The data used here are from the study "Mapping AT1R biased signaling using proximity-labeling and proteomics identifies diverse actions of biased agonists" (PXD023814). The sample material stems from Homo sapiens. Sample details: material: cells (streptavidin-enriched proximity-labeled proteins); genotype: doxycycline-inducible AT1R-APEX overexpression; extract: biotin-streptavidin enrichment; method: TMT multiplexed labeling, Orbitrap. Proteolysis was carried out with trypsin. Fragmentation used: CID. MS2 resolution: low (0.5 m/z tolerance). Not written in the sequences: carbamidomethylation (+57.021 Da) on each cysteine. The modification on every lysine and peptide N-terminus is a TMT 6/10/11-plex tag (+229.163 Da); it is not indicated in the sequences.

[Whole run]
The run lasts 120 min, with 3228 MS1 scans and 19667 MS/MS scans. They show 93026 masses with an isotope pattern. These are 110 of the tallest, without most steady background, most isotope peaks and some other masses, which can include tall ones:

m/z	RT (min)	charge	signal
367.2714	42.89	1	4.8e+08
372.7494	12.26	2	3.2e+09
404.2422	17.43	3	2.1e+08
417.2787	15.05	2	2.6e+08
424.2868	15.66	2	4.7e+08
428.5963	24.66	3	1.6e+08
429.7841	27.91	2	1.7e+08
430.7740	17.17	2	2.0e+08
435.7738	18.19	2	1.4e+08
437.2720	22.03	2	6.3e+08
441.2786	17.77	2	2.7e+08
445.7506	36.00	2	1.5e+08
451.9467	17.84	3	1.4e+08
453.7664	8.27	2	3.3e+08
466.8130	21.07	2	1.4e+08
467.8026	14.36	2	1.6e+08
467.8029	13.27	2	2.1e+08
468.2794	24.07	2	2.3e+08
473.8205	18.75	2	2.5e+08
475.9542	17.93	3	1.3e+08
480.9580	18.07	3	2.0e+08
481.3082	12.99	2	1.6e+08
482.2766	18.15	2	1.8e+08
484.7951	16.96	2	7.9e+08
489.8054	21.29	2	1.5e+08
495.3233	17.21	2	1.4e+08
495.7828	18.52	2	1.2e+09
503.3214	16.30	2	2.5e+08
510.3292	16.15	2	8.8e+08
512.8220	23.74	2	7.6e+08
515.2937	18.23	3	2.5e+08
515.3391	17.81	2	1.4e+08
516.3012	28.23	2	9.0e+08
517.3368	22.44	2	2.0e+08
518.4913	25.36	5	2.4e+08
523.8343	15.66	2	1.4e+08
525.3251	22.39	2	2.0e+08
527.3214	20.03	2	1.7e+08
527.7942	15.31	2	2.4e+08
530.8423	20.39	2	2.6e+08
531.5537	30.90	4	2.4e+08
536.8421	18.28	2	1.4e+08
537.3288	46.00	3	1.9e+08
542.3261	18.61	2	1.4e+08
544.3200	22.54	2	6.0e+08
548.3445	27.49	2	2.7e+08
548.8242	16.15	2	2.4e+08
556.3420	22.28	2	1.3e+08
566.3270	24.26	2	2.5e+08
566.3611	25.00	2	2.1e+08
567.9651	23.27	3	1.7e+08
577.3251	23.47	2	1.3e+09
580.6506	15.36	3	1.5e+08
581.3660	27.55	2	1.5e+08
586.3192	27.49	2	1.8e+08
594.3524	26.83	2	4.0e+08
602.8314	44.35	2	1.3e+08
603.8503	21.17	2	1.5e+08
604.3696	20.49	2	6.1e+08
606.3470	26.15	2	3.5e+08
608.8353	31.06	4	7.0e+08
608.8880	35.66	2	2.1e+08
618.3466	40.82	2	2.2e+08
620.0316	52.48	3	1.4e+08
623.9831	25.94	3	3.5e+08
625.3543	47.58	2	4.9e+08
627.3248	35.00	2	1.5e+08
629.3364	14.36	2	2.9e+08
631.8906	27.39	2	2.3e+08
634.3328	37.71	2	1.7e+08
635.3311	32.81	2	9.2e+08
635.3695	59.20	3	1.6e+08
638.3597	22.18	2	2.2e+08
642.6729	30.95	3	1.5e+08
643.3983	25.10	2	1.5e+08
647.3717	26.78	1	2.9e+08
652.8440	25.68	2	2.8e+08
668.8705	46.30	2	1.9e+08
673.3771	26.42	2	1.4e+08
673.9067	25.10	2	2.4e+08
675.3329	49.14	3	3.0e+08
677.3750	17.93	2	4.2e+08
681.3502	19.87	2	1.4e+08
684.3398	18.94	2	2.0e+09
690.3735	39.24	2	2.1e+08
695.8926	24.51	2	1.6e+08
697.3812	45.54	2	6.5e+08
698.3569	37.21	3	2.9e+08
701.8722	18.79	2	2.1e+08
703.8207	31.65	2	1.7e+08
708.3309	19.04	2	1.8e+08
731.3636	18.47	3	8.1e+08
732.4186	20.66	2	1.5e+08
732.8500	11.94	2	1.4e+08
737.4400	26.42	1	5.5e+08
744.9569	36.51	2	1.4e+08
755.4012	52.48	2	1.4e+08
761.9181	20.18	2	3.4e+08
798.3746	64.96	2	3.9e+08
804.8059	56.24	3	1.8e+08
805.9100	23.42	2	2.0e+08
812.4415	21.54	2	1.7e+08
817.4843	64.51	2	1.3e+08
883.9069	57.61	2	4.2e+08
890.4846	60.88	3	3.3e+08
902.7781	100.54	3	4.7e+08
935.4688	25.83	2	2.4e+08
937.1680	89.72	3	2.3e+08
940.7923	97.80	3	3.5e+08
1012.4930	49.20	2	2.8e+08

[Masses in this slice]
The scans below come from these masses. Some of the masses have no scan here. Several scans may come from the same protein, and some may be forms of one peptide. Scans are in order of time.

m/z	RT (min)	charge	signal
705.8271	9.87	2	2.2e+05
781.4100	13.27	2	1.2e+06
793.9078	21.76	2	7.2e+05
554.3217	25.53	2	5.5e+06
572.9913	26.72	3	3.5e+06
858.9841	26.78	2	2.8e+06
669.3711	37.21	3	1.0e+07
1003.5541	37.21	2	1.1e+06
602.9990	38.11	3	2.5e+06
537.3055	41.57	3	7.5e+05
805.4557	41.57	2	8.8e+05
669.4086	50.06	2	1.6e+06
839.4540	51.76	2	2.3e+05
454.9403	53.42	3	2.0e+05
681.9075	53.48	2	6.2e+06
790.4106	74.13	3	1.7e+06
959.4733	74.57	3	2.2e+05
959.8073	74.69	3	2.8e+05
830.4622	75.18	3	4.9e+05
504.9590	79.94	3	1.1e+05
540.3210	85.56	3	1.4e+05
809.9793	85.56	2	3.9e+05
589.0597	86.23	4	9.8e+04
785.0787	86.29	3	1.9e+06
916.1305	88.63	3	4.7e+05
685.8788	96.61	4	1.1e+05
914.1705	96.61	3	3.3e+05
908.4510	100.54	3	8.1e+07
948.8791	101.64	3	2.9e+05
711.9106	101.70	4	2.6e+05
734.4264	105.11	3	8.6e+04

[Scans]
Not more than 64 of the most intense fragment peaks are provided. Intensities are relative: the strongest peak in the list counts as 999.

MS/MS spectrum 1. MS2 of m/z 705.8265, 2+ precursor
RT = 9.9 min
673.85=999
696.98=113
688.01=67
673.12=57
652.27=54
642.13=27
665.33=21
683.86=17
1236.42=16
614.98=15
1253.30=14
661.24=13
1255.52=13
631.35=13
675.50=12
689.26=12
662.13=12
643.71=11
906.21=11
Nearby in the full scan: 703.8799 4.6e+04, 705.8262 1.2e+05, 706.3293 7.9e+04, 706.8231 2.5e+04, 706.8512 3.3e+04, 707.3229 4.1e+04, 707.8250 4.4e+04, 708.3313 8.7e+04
Peak assignments: b3 665.33; precursor-H2O(2+) 696.98; b7 1236.42
Plausible peptides:
1. M(+15.99)QCWQQER: 0.75
2. another sequence or form: 0.25
Protein: Ephrin type-A receptor 2 (EPHA2, P29317), if the peptide is right

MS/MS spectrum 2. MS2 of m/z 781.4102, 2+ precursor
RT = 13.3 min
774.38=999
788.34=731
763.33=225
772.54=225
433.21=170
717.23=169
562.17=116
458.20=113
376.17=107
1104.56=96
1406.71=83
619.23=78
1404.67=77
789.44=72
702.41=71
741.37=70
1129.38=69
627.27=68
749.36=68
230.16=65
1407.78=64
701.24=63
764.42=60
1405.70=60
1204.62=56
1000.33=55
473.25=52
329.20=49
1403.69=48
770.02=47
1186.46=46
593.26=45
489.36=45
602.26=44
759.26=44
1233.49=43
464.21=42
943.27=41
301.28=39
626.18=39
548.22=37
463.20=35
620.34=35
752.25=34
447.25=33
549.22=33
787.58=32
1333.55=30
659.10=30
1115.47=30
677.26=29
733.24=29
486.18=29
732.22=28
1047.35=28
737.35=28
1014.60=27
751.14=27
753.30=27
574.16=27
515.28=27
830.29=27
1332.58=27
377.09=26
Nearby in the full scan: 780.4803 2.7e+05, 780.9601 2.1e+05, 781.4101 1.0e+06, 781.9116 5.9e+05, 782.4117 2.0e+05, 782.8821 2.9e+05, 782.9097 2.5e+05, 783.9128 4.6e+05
Peak assignments: a1 301.28; b1 329.20; y1 376.17; y1 isotope 377.09; y2 433.21; b2 458.20; b3 515.28; y3 562.17; a4 574.16; b4 602.26; precursor-H2O(2+) 772.54; b6 774.38; y5 788.34; y5 isotope 789.44; b8 1000.33; y8 1047.35; y9 1104.56; b9 1129.38; b10 1186.46; y10 1233.49
Plausible peptides:
1. VEGSGDPEEGK: 0.99
Protein: Non-receptor tyrosine-protein kinase TYK2 (TYK2, P29597)

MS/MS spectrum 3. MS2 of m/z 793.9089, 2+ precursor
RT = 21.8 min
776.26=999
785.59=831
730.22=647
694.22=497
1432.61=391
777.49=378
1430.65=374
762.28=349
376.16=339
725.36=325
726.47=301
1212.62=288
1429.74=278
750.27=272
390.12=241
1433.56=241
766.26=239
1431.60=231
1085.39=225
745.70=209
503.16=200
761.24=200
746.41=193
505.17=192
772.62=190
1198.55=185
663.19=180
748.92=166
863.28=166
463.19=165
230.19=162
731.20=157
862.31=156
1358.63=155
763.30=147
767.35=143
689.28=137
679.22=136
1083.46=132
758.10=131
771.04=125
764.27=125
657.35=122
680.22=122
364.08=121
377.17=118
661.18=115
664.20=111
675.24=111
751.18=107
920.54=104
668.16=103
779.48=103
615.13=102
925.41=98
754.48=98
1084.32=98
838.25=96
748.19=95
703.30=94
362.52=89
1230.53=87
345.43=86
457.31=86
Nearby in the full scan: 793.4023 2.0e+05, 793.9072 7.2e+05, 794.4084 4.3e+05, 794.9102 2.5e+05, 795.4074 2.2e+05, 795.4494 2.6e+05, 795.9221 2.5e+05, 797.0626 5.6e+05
Peak assignments: y1 376.16; y1 isotope 377.17; b1 390.12; b2 503.16; y2 505.17; b3 663.19; y3 668.16; y4 725.36; b5 862.31
Plausible peptides:
1. CLCQAGYEK: 0.99
Protein: Ephrin type-A receptor 2 (EPHA2, P29317)

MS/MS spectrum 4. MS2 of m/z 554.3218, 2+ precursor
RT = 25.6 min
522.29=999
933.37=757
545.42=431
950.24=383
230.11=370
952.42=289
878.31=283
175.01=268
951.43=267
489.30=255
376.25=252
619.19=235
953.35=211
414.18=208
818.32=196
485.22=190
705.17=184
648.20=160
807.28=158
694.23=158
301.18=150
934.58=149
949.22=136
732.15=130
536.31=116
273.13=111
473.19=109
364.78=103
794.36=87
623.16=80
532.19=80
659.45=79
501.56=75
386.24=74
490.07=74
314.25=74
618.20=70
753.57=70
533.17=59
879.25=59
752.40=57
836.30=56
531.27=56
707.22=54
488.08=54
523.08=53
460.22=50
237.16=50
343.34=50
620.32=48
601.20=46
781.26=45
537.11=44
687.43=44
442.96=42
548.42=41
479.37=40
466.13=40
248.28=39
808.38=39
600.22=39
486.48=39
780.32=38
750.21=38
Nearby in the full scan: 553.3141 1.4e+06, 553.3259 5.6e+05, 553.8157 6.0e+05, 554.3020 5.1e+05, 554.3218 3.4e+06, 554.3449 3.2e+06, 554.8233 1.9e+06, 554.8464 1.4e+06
Peak assignments: y1 175.01; a1 273.13; b1 301.18; a2 386.24; b2 414.18; y4 460.22; b3 485.22; precursor-H2O(2+) 545.42; y5 623.16; b4 648.20; y6 694.23; b5 705.17; y7 807.28; y7 isotope 808.38; b6 818.32; b7 933.37
Plausible peptides:
1. AIAYGLDR: 0.99
Protein: Heat shock 70 kDa protein 1A (HSPA1A, P0DMV8) (or a close relative)

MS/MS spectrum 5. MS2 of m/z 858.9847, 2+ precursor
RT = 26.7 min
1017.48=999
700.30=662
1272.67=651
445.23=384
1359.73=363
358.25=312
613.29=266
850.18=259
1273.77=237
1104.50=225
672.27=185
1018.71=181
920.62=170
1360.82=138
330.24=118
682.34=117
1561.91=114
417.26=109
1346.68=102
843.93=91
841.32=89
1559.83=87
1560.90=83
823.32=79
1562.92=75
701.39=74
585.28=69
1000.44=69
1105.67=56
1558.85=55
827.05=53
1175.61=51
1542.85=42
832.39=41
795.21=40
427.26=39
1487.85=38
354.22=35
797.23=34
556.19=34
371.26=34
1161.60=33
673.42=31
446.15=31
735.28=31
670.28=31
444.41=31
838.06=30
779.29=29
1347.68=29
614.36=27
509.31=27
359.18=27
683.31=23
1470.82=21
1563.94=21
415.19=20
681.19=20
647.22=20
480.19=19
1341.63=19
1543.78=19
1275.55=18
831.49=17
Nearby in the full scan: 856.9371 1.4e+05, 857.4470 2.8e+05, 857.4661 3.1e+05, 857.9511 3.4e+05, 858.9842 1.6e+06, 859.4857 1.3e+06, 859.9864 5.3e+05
Peak assignments: a1 330.24; y3-NH3 354.22; b1 358.25; b1 isotope 359.18; y3 371.26; a2 417.26; b2-H2O 427.26; b2 445.23; b2 isotope 446.15; y11(2+) 509.31; y6 556.19; a4 585.28; y7 or b4 613.29; a5 672.27; b5-H2O 682.34; b5 700.30; b5 isotope 701.39; b6-H2O 779.29; y9 823.32; precursor-H2O(2+) 850.18; y10 920.62; y11-NH3 1000.44; y11 1017.48; y12 or b9 1104.50; b10 1161.60; y13 1175.61; y14 1272.67; y14 isotope 1273.77; b12 1275.55; y15-H2O 1341.63; b13 1346.68; b13 isotope 1347.68; y15 1359.73; y15 isotope 1360.82; b15 1542.85; b15 isotope 1543.78
Plausible peptides:
1. QSPASPPPLGGGAPVR: 0.99
Protein: Protein scribble homolog (SCRIB, Q14160)

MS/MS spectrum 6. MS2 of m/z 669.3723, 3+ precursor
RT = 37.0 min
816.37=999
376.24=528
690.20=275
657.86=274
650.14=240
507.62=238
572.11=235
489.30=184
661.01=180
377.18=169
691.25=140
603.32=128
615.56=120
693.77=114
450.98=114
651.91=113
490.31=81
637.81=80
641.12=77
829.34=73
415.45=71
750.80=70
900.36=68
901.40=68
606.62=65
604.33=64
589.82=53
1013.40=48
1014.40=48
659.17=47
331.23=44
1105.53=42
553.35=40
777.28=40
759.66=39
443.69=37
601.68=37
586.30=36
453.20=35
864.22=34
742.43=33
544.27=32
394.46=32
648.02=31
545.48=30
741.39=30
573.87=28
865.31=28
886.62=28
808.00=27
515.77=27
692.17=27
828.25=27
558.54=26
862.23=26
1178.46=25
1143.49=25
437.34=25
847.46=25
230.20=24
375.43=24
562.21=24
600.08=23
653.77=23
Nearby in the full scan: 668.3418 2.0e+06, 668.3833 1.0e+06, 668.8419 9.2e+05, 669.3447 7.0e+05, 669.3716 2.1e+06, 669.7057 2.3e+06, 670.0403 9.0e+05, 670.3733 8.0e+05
Peak assignments: y1 376.24; y1 isotope 377.18; y2 489.30; y2 isotope 490.31; b7(2+) 507.62; b3 562.21; b8(2+) 572.11; y3-NH3 586.30; y3 603.32; y3 isotope 604.33; b9(2+) 615.56; b4 690.20; b4 isotope 691.25; b11-H2O(2+) or b11-NH3(2+) 693.77; b13(2+) 816.37; b6 900.36; b7 1013.40
Plausible peptides:
1. CATQPIIESSSNIK: 0.99
Protein: Protein XRP2 (RP2, O75695)

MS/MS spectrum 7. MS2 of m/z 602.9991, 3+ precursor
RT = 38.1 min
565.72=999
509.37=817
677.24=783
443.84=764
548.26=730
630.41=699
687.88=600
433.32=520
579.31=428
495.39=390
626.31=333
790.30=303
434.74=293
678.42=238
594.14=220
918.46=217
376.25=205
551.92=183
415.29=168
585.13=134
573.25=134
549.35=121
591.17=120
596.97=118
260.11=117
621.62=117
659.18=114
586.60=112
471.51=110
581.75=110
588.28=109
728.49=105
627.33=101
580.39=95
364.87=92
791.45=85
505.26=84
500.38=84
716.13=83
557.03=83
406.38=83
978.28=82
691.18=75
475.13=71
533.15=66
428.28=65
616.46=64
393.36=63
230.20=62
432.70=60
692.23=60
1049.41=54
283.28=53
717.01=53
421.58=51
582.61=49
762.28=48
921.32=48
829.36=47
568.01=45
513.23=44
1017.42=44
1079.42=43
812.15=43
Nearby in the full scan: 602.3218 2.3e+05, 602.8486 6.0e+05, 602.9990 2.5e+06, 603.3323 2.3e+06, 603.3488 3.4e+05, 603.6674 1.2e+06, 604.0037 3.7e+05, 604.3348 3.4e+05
Peak assignments: b3(2+) 283.28; b4(2+) 364.87; y1 376.25; y2-H2O or b5(2+) 415.29; b2 428.28; y2 433.32; b6-H2O(2+) 434.74; b6(2+) 443.84; b7-H2O(2+) 500.38; b7(2+) 509.37; y3 548.26; y3 isotope 549.35; b8-H2O(2+) 557.03; b8(2+) 565.72; precursor-H2O(3+) 596.97; y9(2+) or b9-H2O(2+) 621.62; b9(2+) 630.41; y4 677.24; y4 isotope 678.42; b10(2+) 687.88; b11(2+) 716.13; b4 728.49; y5 790.30; y5 isotope 791.45; b5 829.36; y6 921.32; y7 978.28; b7 1017.42; y8 1079.42
Plausible peptides:
1. VVHYTGMLEDGK: 0.99
Protein: Peptidyl-prolyl cis-trans isomerase FKBP1A (FKBP1A, P62942)

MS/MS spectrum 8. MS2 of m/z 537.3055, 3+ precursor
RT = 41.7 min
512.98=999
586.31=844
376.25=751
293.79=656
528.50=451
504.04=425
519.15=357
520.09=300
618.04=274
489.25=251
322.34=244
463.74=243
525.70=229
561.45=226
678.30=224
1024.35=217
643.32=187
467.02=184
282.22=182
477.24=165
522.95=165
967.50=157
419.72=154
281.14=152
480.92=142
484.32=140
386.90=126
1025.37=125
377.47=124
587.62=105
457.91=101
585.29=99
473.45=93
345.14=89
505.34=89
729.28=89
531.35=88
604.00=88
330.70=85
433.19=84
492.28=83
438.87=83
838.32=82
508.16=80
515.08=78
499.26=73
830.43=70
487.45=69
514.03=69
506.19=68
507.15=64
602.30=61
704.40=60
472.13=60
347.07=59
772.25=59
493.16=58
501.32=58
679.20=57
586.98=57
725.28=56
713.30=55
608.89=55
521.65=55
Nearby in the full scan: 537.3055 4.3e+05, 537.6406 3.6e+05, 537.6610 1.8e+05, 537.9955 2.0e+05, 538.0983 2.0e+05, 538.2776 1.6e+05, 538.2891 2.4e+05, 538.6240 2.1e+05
Peak assignments: y3(2+) 293.79; y4(2+) 322.34; y1 376.25; y5(2+) 386.90; b5(2+) 419.72; b6(2+) 484.32; y2 489.25; b2 492.28; b7(2+) 512.98; precursor-H2O(3+) 531.35; b8(2+) 561.45; y3 586.31; b9-H2O(2+) 608.89; b9(2+) 618.04; y4 643.32; b4 678.30; b4 isotope 679.20; y5 772.25; b5 838.32; b6 967.50; b7 1024.35; b7 isotope 1025.37
Plausible peptides:
1. YVSVCEGPLK: 0.99
Protein: RAB7A-interacting MON1-CCZ1 complex subunit 1 (RIMOC1, A6NDU8)

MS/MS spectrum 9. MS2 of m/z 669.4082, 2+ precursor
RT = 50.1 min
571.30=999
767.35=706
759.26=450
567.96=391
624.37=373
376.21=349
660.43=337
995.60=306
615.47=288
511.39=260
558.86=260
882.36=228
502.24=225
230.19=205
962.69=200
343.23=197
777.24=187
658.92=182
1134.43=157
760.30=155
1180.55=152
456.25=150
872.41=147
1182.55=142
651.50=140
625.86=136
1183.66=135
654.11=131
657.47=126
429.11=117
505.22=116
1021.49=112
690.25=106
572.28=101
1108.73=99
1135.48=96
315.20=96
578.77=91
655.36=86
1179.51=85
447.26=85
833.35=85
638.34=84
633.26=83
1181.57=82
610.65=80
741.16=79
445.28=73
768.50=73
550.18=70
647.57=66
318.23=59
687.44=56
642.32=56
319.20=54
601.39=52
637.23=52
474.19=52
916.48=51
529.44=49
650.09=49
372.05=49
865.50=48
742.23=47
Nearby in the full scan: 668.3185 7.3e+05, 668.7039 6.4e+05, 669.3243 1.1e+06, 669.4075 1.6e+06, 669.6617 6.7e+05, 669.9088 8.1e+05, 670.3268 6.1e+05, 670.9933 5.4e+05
Peak assignments: a1 315.20; b1 343.23; y1 376.21; b2 456.25; y2 505.22; b3 571.30; b3 isotope 572.28; a4 642.32; precursor-H2O(2+) 660.43; y4 767.35; y4 isotope 768.50; b5 833.35; y5-NH3 865.50; y5 882.36; y6 995.60
Plausible peptides:
1. LLDVYEK: 0.90
Protein: F-box only protein 17 (FBXO17, Q96EF6)

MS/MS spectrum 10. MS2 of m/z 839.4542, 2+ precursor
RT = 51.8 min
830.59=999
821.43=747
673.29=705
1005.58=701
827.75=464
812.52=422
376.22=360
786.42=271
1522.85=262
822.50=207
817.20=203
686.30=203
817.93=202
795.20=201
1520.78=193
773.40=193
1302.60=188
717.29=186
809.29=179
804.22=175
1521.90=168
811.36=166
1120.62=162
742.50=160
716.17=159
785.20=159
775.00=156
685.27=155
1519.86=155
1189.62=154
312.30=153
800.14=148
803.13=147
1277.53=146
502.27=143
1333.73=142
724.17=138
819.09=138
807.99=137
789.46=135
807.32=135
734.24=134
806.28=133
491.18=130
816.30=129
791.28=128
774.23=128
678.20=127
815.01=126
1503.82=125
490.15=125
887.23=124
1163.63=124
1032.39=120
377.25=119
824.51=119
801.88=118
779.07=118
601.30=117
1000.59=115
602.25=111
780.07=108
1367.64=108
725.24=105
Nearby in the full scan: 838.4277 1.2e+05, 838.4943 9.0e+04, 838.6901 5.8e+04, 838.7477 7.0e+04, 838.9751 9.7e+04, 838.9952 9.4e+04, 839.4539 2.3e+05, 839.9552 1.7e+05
Peak assignments: b4 673.29; y5 678.20; y6-H2O 773.40; b5 786.42; y6 791.28; precursor-H2O(2+) 830.59; b7 1000.59; y8 1005.58; y9 1120.62; b8 1163.63; b9 1277.53; b11 1503.82
Plausible peptides:
1. SLQDLTLYNPER: 0.99
Protein: Insulin-like growth factor 2 mRNA-binding protein 1 (IGF2BP1, Q9NZI8)

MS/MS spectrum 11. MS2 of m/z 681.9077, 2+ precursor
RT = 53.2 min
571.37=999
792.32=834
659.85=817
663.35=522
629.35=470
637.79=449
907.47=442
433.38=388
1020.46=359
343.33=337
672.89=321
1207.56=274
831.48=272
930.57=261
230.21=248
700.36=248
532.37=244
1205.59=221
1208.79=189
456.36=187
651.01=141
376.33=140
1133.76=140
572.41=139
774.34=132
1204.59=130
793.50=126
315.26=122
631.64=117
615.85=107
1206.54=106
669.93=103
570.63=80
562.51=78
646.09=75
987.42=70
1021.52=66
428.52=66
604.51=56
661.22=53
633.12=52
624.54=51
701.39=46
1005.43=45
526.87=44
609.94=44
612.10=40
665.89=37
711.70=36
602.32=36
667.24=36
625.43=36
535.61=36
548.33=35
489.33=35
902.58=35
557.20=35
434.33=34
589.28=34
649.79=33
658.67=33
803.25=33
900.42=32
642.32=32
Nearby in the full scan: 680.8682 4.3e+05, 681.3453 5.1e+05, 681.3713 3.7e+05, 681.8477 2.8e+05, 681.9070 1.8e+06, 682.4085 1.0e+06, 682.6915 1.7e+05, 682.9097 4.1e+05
Peak assignments: a1 315.26; b1 343.33; y1 376.33; y2 433.38; y2 isotope 434.33; b2 456.36; y3 532.37; b3 571.37; b3 isotope 572.41; y4 663.35; precursor-H2O(2+) 672.89; b4 700.36; b4 isotope 701.39; y5 792.32; y5 isotope 793.50; b5 831.48; a6 902.58; y6 907.47; b6 930.57; b7 987.42; y7 1020.46; y7 isotope 1021.52
Plausible peptides:
1. LIDEMVGK: 0.99
Protein: Protein XRP2 (RP2, O75695)

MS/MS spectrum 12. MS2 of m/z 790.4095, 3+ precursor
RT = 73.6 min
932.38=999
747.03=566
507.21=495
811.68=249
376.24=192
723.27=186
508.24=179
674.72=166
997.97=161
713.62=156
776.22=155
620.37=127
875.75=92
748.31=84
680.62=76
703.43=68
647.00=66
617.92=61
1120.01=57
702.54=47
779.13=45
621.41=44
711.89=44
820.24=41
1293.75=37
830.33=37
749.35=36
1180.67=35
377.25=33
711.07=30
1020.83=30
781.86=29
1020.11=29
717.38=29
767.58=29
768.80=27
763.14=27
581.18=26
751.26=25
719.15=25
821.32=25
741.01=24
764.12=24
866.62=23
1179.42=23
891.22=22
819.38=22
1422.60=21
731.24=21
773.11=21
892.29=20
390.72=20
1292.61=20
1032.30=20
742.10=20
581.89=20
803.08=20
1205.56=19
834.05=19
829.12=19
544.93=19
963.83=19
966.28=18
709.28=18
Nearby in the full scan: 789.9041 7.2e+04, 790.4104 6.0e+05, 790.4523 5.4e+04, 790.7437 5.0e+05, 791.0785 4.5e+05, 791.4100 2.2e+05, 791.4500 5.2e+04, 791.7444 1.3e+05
Peak assignments: y1 376.24; y1 isotope 377.25; y2 507.21; y2 isotope 508.24; y3 620.37; y3 isotope 621.41; b10(2+) 647.00; b5 719.15; y4 748.31; y4 isotope 749.35; b12(2+) 776.22; b13(2+) 811.68; y5 819.38; b14(2+) 875.75; b15(2+) 932.38; b16(2+) 997.97; b9 1179.42; b10 1292.61
Plausible peptides:
1. PGTM(+15.99)SPESFLEEAQIMK: 0.95
Protein: Tyrosine-protein kinase Fyn (FYN, P06241)

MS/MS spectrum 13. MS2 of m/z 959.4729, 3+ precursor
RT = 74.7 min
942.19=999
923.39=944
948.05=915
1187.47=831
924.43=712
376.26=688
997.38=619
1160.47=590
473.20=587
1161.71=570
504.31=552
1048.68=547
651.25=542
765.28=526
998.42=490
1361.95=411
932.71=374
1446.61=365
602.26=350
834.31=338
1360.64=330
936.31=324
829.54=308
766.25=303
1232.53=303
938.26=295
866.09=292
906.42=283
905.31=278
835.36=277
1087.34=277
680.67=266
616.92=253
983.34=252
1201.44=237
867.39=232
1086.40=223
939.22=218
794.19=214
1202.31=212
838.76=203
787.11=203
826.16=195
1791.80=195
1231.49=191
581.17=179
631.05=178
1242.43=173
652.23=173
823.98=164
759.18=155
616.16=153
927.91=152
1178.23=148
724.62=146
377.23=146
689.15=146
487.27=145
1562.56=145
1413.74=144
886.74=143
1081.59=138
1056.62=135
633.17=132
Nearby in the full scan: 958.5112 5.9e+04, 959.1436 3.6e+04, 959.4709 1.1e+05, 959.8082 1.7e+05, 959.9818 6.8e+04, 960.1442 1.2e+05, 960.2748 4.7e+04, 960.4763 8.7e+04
Peak assignments: y1 376.26; y1 isotope 377.23; y2-NH3 487.27; y2 504.31; b8(2+) 616.16; y3 651.25; y3 isotope 652.23; b10(2+) 724.62; y11(2+) 759.18; y4 765.28; y4 isotope 766.25; b12-H2O(2+) 829.54; b5 834.31; b12(2+) 838.76; b13-H2O(2+) 886.74; y6-H2O 905.31; y6-NH3 906.42; y6 923.39; y6 isotope 924.43; b6 997.38; b6 isotope 998.42; b16(2+) 1056.62; y7 1086.40; b7 1160.47; b18(2+) 1187.47; y8 1201.44; y8 isotope 1202.31; b8 1231.49; b19-H2O(2+) or b19-NH3(2+) 1242.43; b9 1360.64; b11 1562.56
Plausible peptides:
1. ETFNLYYAESDLDYGTNFQK: 0.99
Protein: Ephrin type-A receptor 2 (EPHA2, P29317)

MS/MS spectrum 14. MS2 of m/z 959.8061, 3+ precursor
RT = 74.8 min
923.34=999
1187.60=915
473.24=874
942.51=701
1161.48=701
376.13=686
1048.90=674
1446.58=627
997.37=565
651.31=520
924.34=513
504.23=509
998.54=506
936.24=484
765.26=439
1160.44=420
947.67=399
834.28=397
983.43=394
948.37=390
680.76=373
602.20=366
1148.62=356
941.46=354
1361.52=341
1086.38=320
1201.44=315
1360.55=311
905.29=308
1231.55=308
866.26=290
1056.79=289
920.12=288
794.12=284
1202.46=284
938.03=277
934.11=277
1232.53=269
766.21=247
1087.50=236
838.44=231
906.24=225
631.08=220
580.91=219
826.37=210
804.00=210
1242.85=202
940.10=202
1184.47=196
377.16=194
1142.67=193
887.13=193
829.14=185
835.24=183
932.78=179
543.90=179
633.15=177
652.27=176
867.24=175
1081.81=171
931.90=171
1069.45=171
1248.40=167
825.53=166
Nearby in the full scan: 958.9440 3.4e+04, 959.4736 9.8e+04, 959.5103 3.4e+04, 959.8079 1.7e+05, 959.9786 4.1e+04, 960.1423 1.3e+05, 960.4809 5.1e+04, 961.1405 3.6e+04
Peak assignments: y1 376.13; y1 isotope 377.16; y2 504.23; y7(2+) 543.90; b7(2+) 580.91; y3 651.31; y3 isotope 652.27; y4 765.26; y4 isotope 766.21; b5 834.28; b5 isotope 835.24; b12(2+) 838.44; y5 866.26; y5 isotope 867.24; y6 923.34; y6 isotope 924.34; b6 997.37; b16(2+) 1056.79; y7-NH3 or y16-H2O(2+) 1069.45; y7 1086.38; y7 isotope 1087.50; b7 1160.44; y8-NH3 1184.47; y8 1201.44; y8 isotope 1202.46; b8 1231.55; b8 isotope 1232.53; b9 1360.55
Plausible peptides:
1. ETFNLYYAESDLDYGTNFQK selected as M+1: 0.85
2. another sequence or form: 0.15
Protein: Ephrin type-A receptor 2 (EPHA2, P29317)

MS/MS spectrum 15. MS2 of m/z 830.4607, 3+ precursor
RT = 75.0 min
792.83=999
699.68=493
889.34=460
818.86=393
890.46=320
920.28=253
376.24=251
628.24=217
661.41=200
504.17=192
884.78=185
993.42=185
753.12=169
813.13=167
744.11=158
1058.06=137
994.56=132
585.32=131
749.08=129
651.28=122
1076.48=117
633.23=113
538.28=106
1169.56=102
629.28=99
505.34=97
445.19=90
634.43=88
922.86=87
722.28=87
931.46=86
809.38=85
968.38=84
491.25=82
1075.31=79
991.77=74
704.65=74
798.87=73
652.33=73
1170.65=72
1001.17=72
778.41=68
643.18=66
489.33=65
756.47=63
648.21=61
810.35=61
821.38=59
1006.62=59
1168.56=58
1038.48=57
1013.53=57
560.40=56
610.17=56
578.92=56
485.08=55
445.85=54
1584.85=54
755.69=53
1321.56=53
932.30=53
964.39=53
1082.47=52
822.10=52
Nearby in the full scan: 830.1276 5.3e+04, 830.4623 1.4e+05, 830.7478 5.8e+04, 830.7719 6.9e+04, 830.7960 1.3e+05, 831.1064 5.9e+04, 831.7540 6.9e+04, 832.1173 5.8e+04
Peak assignments: y1 376.24; y6(2+) 491.25; b9(2+) or a4 585.32; b10(2+) 633.23; y10(2+) 661.41; b6-H2O 821.38; b7 968.38; b17(2+) 993.42; y7 1038.48; b9 1168.56; y10 1321.56
Plausible peptides:
1. TGPQLLELSPGEGFSIQ(+0.98)EK: 0.55
2. another sequence or form: 0.45
Protein: Dystonin (DST, Q03001), if the peptide is right

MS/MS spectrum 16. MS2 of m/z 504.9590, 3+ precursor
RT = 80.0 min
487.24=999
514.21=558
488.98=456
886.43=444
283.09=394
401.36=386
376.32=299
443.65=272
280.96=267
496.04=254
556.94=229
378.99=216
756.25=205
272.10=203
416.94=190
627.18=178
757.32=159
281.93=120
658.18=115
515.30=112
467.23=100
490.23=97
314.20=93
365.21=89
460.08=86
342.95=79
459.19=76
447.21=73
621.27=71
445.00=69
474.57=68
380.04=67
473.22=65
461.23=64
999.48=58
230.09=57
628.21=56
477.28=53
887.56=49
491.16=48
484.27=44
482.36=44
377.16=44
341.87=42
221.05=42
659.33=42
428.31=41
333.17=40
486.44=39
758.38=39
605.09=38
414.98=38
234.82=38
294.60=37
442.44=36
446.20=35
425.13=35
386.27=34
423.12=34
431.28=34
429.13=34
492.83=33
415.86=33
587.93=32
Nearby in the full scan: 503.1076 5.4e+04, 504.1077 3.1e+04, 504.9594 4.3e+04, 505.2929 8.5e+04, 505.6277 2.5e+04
Peak assignments: y2 272.10; y5(2+) 314.20; y3 401.36; y7(2+) 428.31; b5(2+) 443.65; y4 514.21; y4 isotope 515.30; b7(2+) 556.94; b8(2+) 621.27; y5 627.18; y5 isotope 628.21; b3 658.18; b3 isotope 659.33; y6 756.25; b5 886.43; b5 isotope 887.56; b6 999.48
Plausible peptides:
1. LEWVEIIEPR: 0.99
Protein: Rho GTPase-activating protein 39 (ARHGAP39, Q9C0H5)

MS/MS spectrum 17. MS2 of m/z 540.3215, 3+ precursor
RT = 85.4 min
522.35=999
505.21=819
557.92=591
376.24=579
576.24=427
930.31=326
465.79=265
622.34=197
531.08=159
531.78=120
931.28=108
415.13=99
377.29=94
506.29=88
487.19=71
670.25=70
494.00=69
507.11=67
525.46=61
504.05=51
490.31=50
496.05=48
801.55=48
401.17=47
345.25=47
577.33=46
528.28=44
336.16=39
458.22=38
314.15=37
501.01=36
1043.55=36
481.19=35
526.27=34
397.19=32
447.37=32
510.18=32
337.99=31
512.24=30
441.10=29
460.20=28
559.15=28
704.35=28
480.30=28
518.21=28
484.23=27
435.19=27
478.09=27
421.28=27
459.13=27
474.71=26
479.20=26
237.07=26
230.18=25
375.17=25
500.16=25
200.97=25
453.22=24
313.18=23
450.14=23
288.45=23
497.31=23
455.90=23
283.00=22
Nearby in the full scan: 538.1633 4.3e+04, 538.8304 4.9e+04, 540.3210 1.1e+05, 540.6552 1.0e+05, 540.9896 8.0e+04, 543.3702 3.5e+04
Peak assignments: y1 376.24; y1 isotope 377.29; b6(2+) 465.79; y2-H2O 487.19; y2 505.21; y2 isotope 506.29; b7(2+) 522.35; b8(2+) 557.92; y3 576.24; y3 isotope 577.33; b9(2+) 622.34; b4 670.25; b6 930.31; b6 isotope 931.28; b7 1043.55
Plausible peptides:
1. LLDVMELAEK: 0.99
Protein: Dystonin (DST, Q03001)

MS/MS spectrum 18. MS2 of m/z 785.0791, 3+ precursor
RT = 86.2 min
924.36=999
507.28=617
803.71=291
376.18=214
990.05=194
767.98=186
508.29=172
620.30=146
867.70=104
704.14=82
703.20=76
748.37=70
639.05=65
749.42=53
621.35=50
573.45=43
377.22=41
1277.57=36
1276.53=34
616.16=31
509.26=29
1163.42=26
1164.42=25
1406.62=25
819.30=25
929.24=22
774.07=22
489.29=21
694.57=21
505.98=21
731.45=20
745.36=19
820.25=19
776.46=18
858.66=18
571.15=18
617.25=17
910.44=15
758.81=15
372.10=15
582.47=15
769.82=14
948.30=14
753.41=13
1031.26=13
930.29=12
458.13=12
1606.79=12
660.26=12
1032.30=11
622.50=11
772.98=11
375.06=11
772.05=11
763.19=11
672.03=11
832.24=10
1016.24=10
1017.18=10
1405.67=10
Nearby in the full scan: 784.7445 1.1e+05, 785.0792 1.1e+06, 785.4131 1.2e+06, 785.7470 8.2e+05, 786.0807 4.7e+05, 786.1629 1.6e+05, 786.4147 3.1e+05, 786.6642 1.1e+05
Relative to scan 12, the neutral mass is about 15.99 Da lighter. Recurring here: scan 12's y1, y2, y3, y4 and y5. Moved by the same mass, divided by the ion's charge: scan 12's b9 to 1163.42, b10 to 1276.53, b12(2+) to 767.98, b13(2+) to 803.71, b14(2+) to 867.70.
Peak assignments: y1 376.18; y1 isotope 377.22; y2-H2O 489.29; y2 507.28; y2 isotope 508.29; b4 616.16; b4 isotope 617.25; y3 620.30; y3 isotope 621.35; y10-H2O(2+) or y10-NH3(2+) 704.14; y4 748.37; b12(2+) 767.98; b13(2+) 803.71; y5 819.30; b14(2+) 867.70; b15(2+) 924.36; b7 929.24; b7 isotope 930.29; b9 1163.42; b10 1276.53; y10-H2O 1406.62
Plausible peptides:
1. PGTMSPESFLEEAQIMK: 0.99
Protein: Tyrosine-protein kinase Fyn (FYN, P06241)

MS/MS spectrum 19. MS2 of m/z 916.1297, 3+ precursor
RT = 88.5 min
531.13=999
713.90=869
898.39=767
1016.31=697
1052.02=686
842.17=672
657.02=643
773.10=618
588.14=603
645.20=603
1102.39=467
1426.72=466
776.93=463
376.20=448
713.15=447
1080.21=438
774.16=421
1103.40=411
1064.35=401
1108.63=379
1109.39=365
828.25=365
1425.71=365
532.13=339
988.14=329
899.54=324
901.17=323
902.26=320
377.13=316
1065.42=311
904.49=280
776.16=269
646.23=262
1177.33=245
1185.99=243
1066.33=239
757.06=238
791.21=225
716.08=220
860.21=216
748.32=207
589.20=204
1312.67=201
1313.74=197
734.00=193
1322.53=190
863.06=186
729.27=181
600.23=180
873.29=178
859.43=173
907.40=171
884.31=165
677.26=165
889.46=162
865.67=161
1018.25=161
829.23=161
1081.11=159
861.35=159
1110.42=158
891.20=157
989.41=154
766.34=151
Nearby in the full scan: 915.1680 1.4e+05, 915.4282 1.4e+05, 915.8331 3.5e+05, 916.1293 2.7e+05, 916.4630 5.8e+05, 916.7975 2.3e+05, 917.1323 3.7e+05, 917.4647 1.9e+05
Peak assignments: y6 531.13; y6 isotope 532.13; y7 588.14; y7 isotope 589.20; b8(2+) 600.23; y8 645.20; y8 isotope 646.23; y9 716.08; b4 729.27; y10 773.10; b5 828.25; b5 isotope 829.23; b13(2+) 842.17; y11-NH3 884.31; y11 901.17; b16(2+) 1016.31; b17(2+) 1052.02; y12 1064.35; y12 isotope 1065.42; b18(2+) 1080.21; b7 1102.39; b7 isotope 1103.40; b19(2+) 1108.63; y13 1177.33; b21(2+) 1185.99; b9 1312.67; b9 isotope 1313.74; b10 1425.71
Plausible peptides:
1. ELEQVCNPIISGLYQGAGGPGPGGF: 0.99
Protein: Heat shock 70 kDa protein 1A (HSPA1A, P0DMV8)

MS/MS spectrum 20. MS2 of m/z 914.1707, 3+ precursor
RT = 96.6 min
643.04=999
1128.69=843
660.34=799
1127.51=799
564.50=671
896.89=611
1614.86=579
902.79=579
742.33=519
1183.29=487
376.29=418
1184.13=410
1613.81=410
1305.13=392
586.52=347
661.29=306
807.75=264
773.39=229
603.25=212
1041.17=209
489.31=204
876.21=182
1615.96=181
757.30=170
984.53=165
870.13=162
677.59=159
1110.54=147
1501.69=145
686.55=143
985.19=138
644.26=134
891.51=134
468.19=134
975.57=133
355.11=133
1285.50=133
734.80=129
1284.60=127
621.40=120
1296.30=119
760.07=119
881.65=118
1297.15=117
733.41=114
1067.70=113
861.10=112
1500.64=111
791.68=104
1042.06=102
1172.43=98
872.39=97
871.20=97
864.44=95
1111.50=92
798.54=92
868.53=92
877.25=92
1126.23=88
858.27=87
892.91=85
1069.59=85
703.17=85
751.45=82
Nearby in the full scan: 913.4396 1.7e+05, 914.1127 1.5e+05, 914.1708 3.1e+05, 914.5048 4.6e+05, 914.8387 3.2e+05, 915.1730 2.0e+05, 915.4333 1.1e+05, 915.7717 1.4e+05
Peak assignments: y1 376.29; y2 489.31; y8(2+) 564.50; y3 603.25; y4 660.34; y4 isotope 661.29; b10(2+) 686.55; b4 757.30; y5 773.39; b12-H2O(2+) 798.54; b12(2+) 807.75; b5 872.39; y6 902.79; b15-H2O(2+) 975.57; b15(2+) 984.53; b16(2+) 1041.17; b17(2+) 1069.59; y8-NH3 1110.54; y8-NH3 isotope 1111.50; y8 1127.51; b19(2+) 1183.29; b9 1284.60; b11 1500.64; b12 1613.81
Plausible peptides:
1. DLWLDGNQLSELPQEIGNLK: 0.99
Protein: Leucine-rich repeat-containing protein 1 (LRRC1, Q9BTT6)

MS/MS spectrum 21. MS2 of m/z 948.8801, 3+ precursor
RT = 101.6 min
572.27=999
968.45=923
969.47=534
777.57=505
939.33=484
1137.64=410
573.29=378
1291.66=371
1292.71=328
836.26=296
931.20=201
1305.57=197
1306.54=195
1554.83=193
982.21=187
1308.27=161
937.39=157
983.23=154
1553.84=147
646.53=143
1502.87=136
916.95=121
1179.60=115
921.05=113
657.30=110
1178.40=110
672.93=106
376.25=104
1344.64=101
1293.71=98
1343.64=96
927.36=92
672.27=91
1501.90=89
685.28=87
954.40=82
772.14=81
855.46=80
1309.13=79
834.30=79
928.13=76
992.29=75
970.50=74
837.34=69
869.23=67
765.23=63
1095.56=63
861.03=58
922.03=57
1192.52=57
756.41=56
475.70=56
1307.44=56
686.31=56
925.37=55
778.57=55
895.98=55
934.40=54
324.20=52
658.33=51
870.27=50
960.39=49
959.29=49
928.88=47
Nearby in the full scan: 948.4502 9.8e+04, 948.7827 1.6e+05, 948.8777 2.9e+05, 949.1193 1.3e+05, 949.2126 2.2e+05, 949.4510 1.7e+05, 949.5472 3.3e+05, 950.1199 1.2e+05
Peak assignments: y1 376.25; y3 572.27; y3 isotope 573.29; b10(2+) 646.53; y10(2+) 672.27; y4 685.28; y5 756.41; y12(2+) 777.57; b6 855.46; y15(2+) 939.33; b7 968.45; b7 isotope 969.47; b9 1178.40; b10 1291.66; b10 isotope 1292.71; y10 1343.64; y10 isotope 1344.64; b12 1501.90; y12 1553.84
Plausible peptides:
1. VVPNESIPIIPIPDDMEAIPVK: 0.90
Protein: Receptor-type tyrosine-protein phosphatase gamma (PTPRG, P23470)

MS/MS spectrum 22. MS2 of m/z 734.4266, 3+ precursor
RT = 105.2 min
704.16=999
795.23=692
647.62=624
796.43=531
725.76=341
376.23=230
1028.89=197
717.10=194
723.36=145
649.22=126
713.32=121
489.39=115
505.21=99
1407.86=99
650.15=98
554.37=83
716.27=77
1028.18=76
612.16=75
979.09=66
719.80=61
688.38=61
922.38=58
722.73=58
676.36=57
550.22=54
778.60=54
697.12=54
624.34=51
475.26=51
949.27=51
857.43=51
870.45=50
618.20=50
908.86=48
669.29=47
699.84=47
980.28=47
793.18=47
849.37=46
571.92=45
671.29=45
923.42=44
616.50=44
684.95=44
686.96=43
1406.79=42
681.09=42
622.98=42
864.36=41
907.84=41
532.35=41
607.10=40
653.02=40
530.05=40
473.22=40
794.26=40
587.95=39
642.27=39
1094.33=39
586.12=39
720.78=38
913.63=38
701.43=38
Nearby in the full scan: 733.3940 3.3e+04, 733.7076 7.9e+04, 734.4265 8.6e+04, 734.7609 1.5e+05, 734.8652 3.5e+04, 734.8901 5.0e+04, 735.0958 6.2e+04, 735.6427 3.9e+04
Peak assignments: b9(2+) 554.37; b11(2+) 647.62; b12(2+) 704.16; b5 723.36; y7 795.23; y10 1094.33; b12 1406.79
Plausible peptides:
1. LPADPSLALDALPPELLVQ: 0.90
Protein: F-box only protein 17 (FBXO17, Q96EF6)

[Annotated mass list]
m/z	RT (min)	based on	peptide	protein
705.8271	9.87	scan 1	M(+15.99)QCWQQER (uncertain)	EPHA2, if the peptide is right
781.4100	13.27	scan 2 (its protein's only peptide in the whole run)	VEGSGDPEEGK	TYK2 (rests on one peptide)
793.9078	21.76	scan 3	CLCQAGYEK	EPHA2
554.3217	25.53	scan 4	AIAYGLDR	HSPA1A (or a close relative)
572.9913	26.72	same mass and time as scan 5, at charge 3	QSPASPPPLGGGAPVR	SCRIB
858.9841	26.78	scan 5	QSPASPPPLGGGAPVR	SCRIB
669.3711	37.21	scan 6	CATQPIIESSSNIK	RP2
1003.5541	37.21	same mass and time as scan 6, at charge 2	CATQPIIESSSNIK	RP2
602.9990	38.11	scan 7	VVHYTGMLEDGK	FKBP1A
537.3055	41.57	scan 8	YVSVCEGPLK	RIMOC1
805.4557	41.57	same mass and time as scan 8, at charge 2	YVSVCEGPLK	RIMOC1
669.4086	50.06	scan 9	LLDVYEK	FBXO17
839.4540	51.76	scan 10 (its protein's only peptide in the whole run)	SLQDLTLYNPER	IGF2BP1 (rests on one peptide)
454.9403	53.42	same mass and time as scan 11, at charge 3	LIDEMVGK	RP2
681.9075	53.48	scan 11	LIDEMVGK	RP2
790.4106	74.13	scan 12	PGTM(+15.99)SPESFLEEAQIMK	FYN
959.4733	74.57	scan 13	ETFNLYYAESDLDYGTNFQK	EPHA2
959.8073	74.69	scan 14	ETFNLYYAESDLDYGTNFQK selected as M+1	EPHA2
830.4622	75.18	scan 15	TGPQLLELSPGEGFSIQ(+0.98)EK (uncertain)	DST, if the peptide is right
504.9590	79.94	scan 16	LEWVEIIEPR	ARHGAP39
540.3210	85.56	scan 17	LLDVMELAEK	DST
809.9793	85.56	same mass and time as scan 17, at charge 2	LLDVMELAEK	DST
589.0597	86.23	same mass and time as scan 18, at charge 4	PGTMSPESFLEEAQIMK	FYN
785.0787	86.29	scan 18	PGTMSPESFLEEAQIMK	FYN
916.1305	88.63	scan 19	ELEQVCNPIISGLYQGAGGPGPGGF	HSPA1A
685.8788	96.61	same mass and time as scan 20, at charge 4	DLWLDGNQLSELPQEIGNLK	LRRC1
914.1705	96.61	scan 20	DLWLDGNQLSELPQEIGNLK	LRRC1
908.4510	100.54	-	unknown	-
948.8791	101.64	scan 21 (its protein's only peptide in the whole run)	VVPNESIPIIPIPDDMEAIPVK	PTPRG (rests on one peptide)
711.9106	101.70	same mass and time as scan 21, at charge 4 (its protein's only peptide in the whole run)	VVPNESIPIIPIPDDMEAIPVK	PTPRG (rests on one peptide)
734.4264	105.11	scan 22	LPADPSLALDALPPELLVQ	FBXO17

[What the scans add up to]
- Scans 3, 13 and 14: 2 peptides of Ephrin type-A receptor 2 (EPHA2, P29317). These scans cover residues 117-136 and 260-268 of its 976 residues. Scan 1 may belong here too.
- Scans 4 and 19: 2 peptides of Heat shock 70 kDa protein 1A (HSPA1A, P0DMV8). These scans cover residues 180-187 and 598-622 of its 641 residues. 1 of the peptides could also come from a close relative.
- Scans 6 and 11: 2 peptides of Protein XRP2 (RP2, O75695). These scans cover residues 131-144 and 253-260 of its 350 residues.
- Scans 9 and 22: 2 peptides of F-box only protein 17 (FBXO17, Q96EF6). These scans cover residues 10-28 and 203-209 of its 278 residues.